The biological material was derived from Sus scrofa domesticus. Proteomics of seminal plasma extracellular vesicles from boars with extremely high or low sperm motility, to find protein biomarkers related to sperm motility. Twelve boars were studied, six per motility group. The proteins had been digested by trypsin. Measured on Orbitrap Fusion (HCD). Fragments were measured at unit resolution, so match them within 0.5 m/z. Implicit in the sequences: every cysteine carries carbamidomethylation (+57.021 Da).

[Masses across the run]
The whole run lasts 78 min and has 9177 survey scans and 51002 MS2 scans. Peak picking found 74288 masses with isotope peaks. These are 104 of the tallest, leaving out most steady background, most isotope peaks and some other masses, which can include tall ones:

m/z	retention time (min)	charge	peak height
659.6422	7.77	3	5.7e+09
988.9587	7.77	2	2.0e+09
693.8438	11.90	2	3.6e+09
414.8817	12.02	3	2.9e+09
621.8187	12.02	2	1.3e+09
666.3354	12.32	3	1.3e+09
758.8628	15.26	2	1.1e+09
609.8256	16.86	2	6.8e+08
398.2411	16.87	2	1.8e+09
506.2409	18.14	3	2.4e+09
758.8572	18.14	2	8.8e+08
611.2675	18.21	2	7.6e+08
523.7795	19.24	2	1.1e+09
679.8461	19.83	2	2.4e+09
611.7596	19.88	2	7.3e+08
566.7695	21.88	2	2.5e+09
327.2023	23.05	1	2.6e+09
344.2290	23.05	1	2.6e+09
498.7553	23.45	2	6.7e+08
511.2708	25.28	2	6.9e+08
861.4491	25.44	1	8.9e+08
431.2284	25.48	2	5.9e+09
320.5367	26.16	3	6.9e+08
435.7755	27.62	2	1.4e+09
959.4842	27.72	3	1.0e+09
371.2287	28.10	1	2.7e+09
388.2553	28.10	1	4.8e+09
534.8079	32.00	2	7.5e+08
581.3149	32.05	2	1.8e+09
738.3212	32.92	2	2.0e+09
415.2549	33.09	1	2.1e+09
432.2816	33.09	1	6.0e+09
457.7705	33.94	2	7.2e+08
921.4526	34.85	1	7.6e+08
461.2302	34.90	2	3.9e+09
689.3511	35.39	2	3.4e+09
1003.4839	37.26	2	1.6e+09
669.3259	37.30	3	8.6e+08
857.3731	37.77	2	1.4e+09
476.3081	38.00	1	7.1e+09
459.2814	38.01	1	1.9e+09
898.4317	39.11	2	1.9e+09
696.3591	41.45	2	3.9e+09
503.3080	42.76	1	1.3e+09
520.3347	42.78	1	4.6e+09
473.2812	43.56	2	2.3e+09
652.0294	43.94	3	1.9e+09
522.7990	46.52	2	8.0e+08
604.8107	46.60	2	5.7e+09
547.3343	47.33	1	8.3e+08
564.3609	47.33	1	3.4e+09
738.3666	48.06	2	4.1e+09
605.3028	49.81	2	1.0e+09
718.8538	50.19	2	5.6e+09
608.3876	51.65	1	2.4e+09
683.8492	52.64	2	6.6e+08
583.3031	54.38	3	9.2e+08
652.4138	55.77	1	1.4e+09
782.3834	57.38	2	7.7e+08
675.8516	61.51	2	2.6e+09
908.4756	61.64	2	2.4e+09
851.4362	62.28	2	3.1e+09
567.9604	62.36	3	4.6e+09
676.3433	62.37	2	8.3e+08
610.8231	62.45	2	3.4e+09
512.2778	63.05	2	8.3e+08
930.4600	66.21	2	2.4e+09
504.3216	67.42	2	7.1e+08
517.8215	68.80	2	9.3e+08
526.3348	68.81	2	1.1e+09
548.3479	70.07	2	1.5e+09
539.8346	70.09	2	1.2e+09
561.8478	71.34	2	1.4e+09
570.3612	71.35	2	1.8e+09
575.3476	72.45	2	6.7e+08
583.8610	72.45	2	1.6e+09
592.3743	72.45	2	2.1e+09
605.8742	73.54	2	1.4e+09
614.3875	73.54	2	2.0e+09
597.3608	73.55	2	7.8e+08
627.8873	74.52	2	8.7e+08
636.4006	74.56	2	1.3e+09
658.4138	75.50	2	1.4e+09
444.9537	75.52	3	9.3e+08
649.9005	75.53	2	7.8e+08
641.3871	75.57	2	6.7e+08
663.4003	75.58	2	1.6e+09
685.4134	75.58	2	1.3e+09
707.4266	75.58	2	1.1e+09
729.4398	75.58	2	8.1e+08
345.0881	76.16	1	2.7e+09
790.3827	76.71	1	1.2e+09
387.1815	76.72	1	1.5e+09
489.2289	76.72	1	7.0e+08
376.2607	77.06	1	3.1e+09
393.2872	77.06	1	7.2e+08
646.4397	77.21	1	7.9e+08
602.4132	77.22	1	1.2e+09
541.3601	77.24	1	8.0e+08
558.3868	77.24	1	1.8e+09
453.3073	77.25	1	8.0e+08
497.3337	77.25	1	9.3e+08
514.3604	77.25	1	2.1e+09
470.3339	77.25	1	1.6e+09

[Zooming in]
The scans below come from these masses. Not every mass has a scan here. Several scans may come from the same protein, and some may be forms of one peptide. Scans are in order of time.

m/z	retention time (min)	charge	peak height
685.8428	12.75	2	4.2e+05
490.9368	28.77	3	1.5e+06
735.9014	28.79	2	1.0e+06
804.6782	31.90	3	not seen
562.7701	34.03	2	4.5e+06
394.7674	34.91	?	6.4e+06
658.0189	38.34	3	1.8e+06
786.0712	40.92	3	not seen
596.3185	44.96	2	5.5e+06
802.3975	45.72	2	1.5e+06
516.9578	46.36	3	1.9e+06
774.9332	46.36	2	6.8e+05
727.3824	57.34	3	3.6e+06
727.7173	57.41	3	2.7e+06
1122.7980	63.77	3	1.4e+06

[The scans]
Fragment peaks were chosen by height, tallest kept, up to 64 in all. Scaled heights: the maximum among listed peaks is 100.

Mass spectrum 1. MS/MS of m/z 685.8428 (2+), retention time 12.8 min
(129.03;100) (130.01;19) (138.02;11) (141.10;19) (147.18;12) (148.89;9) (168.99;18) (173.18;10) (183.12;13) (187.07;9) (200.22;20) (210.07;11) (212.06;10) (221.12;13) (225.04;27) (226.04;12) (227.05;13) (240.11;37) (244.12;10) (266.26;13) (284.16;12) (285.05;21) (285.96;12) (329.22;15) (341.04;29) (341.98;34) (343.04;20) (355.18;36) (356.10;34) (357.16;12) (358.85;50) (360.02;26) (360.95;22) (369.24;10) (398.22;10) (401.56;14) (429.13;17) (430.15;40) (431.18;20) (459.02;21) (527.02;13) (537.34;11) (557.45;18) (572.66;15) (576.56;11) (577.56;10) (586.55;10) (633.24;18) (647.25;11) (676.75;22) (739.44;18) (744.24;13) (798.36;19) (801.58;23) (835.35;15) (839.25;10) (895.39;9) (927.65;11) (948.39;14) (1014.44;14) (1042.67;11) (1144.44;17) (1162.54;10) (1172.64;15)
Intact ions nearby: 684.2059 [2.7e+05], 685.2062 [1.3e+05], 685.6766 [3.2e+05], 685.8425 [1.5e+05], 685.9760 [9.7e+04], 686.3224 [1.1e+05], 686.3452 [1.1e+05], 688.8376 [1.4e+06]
Fragment matches: 129.03 y1-H2O; 147.18 y1; 183.12 b2-NH3; 200.22 b2; 284.16 y2; 329.22 b3; 355.18 y3; 586.55 y10++; 676.75 parent-H2O++; 798.36 y7; 1042.67 y9
Proposed sequence: AKEDELGLCAHK (confidence 99%)

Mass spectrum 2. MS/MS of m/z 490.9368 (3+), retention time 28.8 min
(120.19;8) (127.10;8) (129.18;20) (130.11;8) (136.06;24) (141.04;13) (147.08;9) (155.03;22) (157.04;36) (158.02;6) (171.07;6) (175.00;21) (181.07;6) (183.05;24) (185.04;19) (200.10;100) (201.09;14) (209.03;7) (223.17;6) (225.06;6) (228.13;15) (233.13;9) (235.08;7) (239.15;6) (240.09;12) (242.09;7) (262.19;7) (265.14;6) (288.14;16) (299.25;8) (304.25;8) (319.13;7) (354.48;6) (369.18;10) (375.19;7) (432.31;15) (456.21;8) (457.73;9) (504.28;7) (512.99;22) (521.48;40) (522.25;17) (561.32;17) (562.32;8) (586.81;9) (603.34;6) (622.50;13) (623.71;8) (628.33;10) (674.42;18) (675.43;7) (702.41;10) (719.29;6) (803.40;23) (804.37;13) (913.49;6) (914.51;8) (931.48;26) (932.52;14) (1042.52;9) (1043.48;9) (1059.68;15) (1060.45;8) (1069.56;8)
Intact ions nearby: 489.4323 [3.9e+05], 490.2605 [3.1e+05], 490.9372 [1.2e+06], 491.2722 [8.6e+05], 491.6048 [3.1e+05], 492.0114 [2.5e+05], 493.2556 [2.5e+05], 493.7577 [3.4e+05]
Fragment matches: 157.04 y1-H2O; 175.00 y1; 200.10 a2; 228.13 b2; 299.25 b3; 304.25 y2; 432.31 y3; 521.48 y8-H2O++; 561.32 y4; 562.32 y4 13C; 586.81 y9++; 622.50 y10++; 674.42 y5; 675.43 y5 13C; 803.40 y6; 804.37 y6 13C; 913.49 y7-H2O; 914.51 y7-NH3; 931.48 y7; 932.52 y7 13C; 1042.52 y8-NH3; 1059.68 y8
Proposed sequence: NIAIQQELEKER (confidence 99%)

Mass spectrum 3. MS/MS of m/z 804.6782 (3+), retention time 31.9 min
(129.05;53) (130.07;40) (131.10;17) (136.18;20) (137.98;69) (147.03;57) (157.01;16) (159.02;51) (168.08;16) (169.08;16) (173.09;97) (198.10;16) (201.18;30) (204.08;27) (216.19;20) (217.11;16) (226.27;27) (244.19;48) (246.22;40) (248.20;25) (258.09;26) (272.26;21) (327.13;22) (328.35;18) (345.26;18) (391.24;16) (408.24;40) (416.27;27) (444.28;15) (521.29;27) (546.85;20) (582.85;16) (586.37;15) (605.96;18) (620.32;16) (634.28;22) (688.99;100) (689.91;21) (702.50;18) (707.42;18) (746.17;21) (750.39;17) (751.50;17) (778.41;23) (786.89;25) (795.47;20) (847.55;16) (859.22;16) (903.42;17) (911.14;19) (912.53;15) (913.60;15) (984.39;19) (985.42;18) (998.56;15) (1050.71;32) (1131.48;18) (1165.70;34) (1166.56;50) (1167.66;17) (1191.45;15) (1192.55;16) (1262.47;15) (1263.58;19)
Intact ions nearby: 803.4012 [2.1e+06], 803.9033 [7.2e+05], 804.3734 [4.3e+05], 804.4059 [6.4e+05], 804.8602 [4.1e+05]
Fragment matches: 129.05 y1-H2O; 147.03 y1; 159.02 imm(W); 173.09 a2; 201.18 b2; 248.20 y2; 258.09 b3; 408.24 y3; 416.27 a4; 444.28 b4; 521.29 y4; 620.32 y5; 707.42 y6; 746.17 y13++; 778.41 y7; 903.42 b8-H2O; 911.14 y16++; 984.39 y17++
Proposed sequence: SLGWM(ox)QSDCGHNEDASVICTK isolated at M+1 (confidence 99%)

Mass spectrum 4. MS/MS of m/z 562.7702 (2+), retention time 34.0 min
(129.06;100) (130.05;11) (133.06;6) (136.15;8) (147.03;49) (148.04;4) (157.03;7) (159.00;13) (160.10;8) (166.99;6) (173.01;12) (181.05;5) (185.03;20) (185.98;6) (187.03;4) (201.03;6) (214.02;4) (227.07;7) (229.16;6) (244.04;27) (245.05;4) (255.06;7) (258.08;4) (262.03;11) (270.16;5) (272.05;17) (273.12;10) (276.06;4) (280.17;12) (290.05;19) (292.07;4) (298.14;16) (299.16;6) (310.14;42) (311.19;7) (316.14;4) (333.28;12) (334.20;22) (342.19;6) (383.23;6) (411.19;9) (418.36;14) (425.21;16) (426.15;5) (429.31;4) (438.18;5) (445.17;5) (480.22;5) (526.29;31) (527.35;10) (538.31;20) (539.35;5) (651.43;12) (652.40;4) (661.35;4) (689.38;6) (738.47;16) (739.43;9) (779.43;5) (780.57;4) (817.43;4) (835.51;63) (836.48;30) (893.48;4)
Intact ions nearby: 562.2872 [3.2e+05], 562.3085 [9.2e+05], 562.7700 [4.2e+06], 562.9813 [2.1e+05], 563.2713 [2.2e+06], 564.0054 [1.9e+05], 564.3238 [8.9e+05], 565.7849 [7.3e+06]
Fragment matches: 129.06 y1-H2O; 136.15 imm(Y); 147.03 y1; 262.03 a2; 272.05 b2-H2O; 290.05 b2; 310.14 y2; 418.36 y7++; 425.21 y3; 426.15 y3 13C; 538.31 y4; 539.35 y4 13C; 651.43 y5; 652.40 y5 13C; 738.47 y6; 739.43 y6 13C; 817.43 y7-H2O; 835.51 y7; 836.48 y7 13C
Proposed sequence: ECPSILDYK (confidence 99%)

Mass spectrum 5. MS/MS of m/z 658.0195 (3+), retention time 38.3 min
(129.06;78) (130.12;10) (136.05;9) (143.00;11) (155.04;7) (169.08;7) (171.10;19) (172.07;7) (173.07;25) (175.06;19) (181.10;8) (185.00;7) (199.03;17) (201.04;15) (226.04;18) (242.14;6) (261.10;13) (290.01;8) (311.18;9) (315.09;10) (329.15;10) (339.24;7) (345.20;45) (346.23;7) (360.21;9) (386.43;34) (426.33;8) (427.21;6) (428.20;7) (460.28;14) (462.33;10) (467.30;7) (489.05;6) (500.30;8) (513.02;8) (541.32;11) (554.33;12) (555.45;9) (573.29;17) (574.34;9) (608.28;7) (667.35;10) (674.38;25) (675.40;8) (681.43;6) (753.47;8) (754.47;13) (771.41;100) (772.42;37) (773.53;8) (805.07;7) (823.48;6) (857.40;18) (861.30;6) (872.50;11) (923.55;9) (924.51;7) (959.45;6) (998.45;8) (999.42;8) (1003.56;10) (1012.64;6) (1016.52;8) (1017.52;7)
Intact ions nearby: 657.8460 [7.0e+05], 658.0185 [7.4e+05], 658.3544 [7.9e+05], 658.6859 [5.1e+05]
Fragment matches: 173.07 a2 or y3++; 175.06 y1; 201.04 b2; 242.14 b5++; 311.18 b3-H2O; 329.15 b3; 345.20 y3; 386.43 y7++; 426.33 b4; 460.28 y4; 554.33 b6; 573.29 y5; 667.35 b7; 674.38 y6; 675.40 y6 13C; 753.47 y7-H2O; 754.47 b8; 771.41 y7; 772.42 y7 13C; 872.50 y8; 959.45 y9; 998.45 y10-H2O; 1016.52 y10; 1017.52 y10 13C
Proposed sequence: SLKPGALSN(deam)SGSTPTIDGLR (confidence 85%); else SLKPGALSNSGSTPTIDGLR isolated at M+1 (confidence 5%)
A deamidated peptide is hard to tell from a heavier isotope of the unmodified one.

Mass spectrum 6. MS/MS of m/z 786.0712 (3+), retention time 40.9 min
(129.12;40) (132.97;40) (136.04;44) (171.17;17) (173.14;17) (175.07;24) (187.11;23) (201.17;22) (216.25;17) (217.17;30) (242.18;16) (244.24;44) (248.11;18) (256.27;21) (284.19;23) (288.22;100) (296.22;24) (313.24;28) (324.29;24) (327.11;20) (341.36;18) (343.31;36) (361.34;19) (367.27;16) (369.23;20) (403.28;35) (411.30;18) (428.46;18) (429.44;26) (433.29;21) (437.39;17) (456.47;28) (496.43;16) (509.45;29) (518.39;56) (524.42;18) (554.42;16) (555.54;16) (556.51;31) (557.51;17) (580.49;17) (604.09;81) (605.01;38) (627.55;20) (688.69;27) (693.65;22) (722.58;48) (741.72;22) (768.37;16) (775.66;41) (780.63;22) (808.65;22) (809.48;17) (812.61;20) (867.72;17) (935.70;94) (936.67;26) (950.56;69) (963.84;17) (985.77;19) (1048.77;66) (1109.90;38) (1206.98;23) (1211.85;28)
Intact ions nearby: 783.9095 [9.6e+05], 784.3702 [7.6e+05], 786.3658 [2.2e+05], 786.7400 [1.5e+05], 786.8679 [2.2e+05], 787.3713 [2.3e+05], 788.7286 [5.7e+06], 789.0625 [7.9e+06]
Fragment matches: 129.12 y1-H2O; 187.11 b2; 244.24 y2; 369.23 b4-H2O; 403.28 y13+++; 555.54 y12++ or b6; 556.51 y5; 604.09 y13++; 627.55 y6; 808.65 y18++; 812.61 y9; 985.77 y21++; 1109.90 y12
Proposed sequence: EGLSAPWGPAPSPPEAGGAAPSKPK (confidence 90%)

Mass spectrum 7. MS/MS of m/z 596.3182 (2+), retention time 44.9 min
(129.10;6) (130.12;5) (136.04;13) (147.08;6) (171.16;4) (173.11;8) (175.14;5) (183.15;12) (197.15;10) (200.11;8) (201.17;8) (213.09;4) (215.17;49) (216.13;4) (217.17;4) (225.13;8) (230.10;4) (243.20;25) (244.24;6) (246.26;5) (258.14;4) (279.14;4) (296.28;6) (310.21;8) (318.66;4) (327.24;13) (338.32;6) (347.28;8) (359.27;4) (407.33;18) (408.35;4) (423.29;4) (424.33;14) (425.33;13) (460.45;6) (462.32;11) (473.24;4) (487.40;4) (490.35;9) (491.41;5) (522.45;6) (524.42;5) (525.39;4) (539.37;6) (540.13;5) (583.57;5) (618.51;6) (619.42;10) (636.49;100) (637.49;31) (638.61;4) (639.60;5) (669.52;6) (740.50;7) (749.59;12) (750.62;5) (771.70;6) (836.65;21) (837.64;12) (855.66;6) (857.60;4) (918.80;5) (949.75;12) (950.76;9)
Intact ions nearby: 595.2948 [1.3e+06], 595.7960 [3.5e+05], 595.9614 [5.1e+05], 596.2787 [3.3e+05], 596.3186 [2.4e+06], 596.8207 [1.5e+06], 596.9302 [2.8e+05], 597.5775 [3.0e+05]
Fragment matches: 136.04 imm(Y); 215.17 a2; 225.13 b2-H2O; 243.20 b2; 338.32 b3-H2O; 407.33 y3-NH3; 408.35 y3-NH3 13C; 424.33 y3; 522.45 y4-NH3; 539.37 y4; 618.51 y5-H2O; 619.42 y5-NH3; 636.49 y5; 637.49 y5 13C; 749.59 y6; 836.65 y7; 837.64 y7 13C; 949.75 y8; 950.76 y8 13C
Proposed sequence: ELLSIPDNYK (confidence 99%)

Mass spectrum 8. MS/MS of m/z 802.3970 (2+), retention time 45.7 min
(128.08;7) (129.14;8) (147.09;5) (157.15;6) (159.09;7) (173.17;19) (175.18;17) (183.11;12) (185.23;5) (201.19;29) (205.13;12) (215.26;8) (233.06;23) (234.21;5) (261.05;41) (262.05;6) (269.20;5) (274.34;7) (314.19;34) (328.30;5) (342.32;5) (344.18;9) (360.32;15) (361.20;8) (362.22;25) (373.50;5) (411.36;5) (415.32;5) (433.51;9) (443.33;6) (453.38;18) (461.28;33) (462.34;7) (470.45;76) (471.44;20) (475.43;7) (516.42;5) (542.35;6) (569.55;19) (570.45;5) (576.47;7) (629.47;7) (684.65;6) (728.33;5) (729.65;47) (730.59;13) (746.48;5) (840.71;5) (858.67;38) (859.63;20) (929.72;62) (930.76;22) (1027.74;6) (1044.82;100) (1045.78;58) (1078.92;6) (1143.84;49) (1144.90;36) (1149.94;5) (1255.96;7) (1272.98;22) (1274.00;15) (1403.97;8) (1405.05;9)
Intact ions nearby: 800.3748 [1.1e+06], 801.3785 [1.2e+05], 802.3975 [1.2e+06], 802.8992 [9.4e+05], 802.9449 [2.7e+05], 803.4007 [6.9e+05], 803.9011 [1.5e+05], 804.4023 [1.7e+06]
Fragment matches: 173.17 a2; 175.18 y1; 183.11 b2-H2O; 201.19 b2; 274.34 y2; 314.19 b3-H2O; 373.50 y3; 433.51 a4; 443.33 b4-H2O; 453.38 y4-NH3; 461.28 b4; 462.34 b4 13C; 470.45 y4; 471.44 y4 13C; 542.35 b5-H2O; 569.55 y5; 570.45 y5 13C; 729.65 y6; 730.59 y6 13C; 746.48 b7; 840.71 y7-H2O; 858.67 y7; 859.63 y7 13C; 929.72 y8; 930.76 y8 13C; 1027.74 y9-NH3; 1044.82 y9; 1045.78 y9 13C; 1143.84 y10; 1144.90 y10 13C; 1272.98 y11; 1274.00 y11 13C; 1403.97 y12
Proposed sequence: VTMEVDAECVPVVR (confidence 99%)

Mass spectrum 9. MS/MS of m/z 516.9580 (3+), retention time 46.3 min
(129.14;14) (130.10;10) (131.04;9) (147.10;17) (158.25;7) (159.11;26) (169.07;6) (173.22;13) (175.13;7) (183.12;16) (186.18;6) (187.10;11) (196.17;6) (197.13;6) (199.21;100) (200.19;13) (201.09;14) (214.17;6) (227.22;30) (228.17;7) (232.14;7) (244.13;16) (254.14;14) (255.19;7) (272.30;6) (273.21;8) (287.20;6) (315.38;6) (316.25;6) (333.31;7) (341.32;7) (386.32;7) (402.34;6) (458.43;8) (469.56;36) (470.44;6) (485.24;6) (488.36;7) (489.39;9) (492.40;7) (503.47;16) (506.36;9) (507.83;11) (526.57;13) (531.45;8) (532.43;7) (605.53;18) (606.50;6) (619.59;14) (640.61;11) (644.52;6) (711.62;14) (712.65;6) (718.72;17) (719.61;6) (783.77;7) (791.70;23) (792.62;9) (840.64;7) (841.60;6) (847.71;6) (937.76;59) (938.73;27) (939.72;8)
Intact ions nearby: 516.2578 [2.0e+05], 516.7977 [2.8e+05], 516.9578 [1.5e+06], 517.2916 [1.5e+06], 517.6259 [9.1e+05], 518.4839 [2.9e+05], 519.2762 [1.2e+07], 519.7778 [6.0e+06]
Fragment matches: 147.10 y1; 159.11 imm(W); 199.21 a2; 227.22 b2; 315.38 y2-H2O; 333.31 y2; 469.56 y8++; 503.47 y4; 526.57 y9++; 605.53 y11++; 640.61 y5; 711.62 y6; 712.65 y6 13C; 718.72 y13++; 840.64 y7; 937.76 y8; 938.73 y8 13C
Proposed sequence: LILSANPEAHGLWK (confidence 99%)

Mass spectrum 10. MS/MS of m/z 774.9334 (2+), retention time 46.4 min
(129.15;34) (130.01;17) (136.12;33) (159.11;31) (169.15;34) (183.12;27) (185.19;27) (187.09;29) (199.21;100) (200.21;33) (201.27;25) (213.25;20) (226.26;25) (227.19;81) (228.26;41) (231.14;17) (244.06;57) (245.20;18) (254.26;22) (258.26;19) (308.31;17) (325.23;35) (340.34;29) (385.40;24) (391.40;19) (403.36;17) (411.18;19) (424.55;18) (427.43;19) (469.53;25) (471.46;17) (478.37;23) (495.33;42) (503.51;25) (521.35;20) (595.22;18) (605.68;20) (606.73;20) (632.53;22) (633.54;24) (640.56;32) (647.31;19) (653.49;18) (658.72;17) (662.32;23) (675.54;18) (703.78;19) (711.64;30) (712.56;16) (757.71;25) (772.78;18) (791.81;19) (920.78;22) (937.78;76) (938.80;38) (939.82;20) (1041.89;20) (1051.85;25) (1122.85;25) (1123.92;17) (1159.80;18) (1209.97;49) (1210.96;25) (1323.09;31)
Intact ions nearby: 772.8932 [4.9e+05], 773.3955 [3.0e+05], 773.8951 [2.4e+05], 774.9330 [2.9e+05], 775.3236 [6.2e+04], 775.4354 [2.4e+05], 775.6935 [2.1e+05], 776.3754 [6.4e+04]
The same neutral mass as scan 9, at another charge and at about the same time. Shared peaks include scan 9's b2, y4, y5, y6, y8, y8++ and y11++.
Fragment matches: 159.11 imm(W); 199.21 a2; 227.19 b2; 340.34 b3; 427.43 b4; 469.53 y8++; 503.51 y4; 605.68 y11++; 640.56 y5; 662.32 y12++; 711.64 y6; 712.56 y6 13C; 937.78 y8; 938.80 y8 13C; 1051.85 y9; 1122.85 y10; 1123.92 y10 13C; 1209.97 y11; 1210.96 y11 13C; 1323.09 y12
Proposed sequence: LILSANPEAHGLWK (confidence 99%)

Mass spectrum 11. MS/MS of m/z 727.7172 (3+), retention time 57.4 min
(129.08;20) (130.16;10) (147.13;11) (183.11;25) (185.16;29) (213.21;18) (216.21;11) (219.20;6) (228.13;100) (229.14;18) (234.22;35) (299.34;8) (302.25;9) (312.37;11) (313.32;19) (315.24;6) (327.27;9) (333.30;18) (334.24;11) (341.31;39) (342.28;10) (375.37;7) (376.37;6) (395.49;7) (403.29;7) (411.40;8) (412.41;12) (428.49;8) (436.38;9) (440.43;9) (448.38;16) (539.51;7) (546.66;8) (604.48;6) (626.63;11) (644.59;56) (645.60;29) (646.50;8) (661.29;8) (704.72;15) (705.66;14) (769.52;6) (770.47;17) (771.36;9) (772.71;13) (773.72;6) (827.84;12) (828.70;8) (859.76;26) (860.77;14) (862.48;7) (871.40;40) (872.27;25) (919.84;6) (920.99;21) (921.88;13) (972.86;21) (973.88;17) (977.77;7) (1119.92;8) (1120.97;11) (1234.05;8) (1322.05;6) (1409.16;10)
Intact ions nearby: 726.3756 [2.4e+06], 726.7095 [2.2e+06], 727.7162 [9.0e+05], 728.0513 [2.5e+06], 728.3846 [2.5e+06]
Fragment matches: 129.08 b2 or y1-H2O; 147.13 y1; 216.21 y2-H2O; 228.13 b3; 234.22 y2; 313.32 a4; 315.24 y3-H2O; 333.30 y3; 341.31 b4; 412.41 a5 or y11+++; 440.43 b5; 448.38 y4; 644.59 y6; 645.60 y6 13C; 769.52 b15++; 770.47 y14++; 772.71 y7; 773.72 y7 13C; 827.84 y15++; 859.76 y8; 860.77 y8 13C; 862.48 y16-H2O++; 871.40 y16++; 920.99 y17++; 972.86 y9; 973.88 y9 13C; 977.77 y18++; 1119.92 y10; 1322.05 y12
Proposed sequence: GAVLVSDMSSN(deam)FLSKPVDVSK (confidence 60%); else GAVLVSDMSSNFLSKPVDVSK isolated at M+1 (confidence 30%)
A deamidated peptide is hard to tell from a heavier isotope of the unmodified one.

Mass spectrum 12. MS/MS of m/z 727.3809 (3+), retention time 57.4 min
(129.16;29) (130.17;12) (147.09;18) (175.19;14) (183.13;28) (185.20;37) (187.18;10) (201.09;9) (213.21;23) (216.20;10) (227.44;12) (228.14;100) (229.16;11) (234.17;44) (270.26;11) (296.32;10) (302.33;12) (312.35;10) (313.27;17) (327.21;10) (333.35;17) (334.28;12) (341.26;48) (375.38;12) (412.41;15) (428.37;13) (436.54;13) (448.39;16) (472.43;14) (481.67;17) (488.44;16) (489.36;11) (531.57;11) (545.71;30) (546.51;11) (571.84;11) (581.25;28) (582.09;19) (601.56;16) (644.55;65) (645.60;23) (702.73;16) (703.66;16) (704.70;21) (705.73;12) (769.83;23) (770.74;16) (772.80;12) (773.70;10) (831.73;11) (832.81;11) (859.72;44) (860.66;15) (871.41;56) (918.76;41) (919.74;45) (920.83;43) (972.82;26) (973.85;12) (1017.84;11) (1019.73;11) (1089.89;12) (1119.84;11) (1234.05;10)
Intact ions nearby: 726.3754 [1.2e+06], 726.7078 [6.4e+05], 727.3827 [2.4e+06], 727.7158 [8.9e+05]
Fragment matches: 129.16 b2; 147.09 y1; 216.20 y2-H2O; 228.14 b3; 234.17 y2; 333.35 y3; 341.26 b4; 448.39 y4; 531.57 b11++; 581.25 y16+++; 644.55 y6; 645.60 y6 13C; 704.70 y13++; 859.72 y8; 860.66 y8 13C; 871.41 y16++; 972.82 y9; 973.85 y9 13C; 1017.84 b20++ or y19-H2O++; 1119.84 y10
Proposed sequence: GAVLVSDMSSNFLSKPVDVSK (confidence 99%)

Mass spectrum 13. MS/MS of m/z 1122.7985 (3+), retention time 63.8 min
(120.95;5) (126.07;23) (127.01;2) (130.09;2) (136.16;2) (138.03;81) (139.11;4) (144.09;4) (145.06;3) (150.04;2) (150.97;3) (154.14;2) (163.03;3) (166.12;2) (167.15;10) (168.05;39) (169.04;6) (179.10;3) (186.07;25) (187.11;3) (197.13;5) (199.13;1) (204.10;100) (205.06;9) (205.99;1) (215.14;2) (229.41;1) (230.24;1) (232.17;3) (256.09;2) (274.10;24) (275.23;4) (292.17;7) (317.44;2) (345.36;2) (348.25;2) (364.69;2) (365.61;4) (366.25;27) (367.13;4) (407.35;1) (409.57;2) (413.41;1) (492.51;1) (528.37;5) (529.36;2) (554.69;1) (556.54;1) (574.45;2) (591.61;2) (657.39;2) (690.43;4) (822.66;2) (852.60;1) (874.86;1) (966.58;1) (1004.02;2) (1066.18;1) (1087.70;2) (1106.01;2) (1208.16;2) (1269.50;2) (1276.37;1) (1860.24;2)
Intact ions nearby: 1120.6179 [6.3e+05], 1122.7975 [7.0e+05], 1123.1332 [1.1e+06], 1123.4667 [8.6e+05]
Fragment matches: none
Proposed sequence: unidentified

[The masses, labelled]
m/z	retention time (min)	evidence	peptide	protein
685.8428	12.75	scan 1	AKEDELGLCAHK	Galectin-3-binding protein (A0A8D0T0P5)
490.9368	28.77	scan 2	NIAIQQELEKER	STAMBP
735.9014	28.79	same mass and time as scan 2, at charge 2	NIAIQQELEKER	STAMBP
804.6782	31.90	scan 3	SLGWM(ox)QSDCGHNEDASVICTK isolated at M+1	Galectin-3-binding protein (A0A8D0T0P5)
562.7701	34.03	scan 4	ECPSILDYK	Phosphoserine aminotransferase (A0A480X8D9)
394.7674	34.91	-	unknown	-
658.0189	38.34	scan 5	SLKPGALSN(deam)SGSTPTIDGLR	STAMBP
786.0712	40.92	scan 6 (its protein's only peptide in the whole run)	EGLSAPWGPAPSPPEAGGAAPSKPK	BCAS1 (rests on one peptide)
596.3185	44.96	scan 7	ELLSIPDNYK	Phosphoserine aminotransferase (A0A480X8D9)
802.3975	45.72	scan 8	VTMEVDAECVPVVR	Galectin-3-binding protein (A0A8D0T0P5)
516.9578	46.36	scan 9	LILSANPEAHGLWK	Galectin-3-binding protein (A0A8D0T0P5)
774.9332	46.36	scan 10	LILSANPEAHGLWK	Galectin-3-binding protein (A0A8D0T0P5)
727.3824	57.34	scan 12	GAVLVSDMSSNFLSKPVDVSK	Phosphoserine aminotransferase (A0A480X8D9)
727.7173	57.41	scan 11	GAVLVSDMSSN(deam)FLSKPVDVSK (uncertain)	Phosphoserine aminotransferase (A0A480X8D9)
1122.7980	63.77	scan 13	unknown	-

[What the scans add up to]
- Scans 1, 3, 8, 9 and 10: 4 peptides of Galectin-3-binding protein (A0A8D0T0P5). These scans cover residues 187-207, 243-268 and 274-287 of its 634 residues.
- Scans 2 and 5: 2 peptides of STAM-binding protein (STAMBP, A0A5G2R7W0). These scans cover residues 205-216 and 306-325 of its 502 residues.
- Scans 4, 7, 11 and 12: 3 peptides of Phosphoserine aminotransferase (A0A480X8D9). These scans cover residues 85-94, 193-213 and 246-254 of its 393 residues.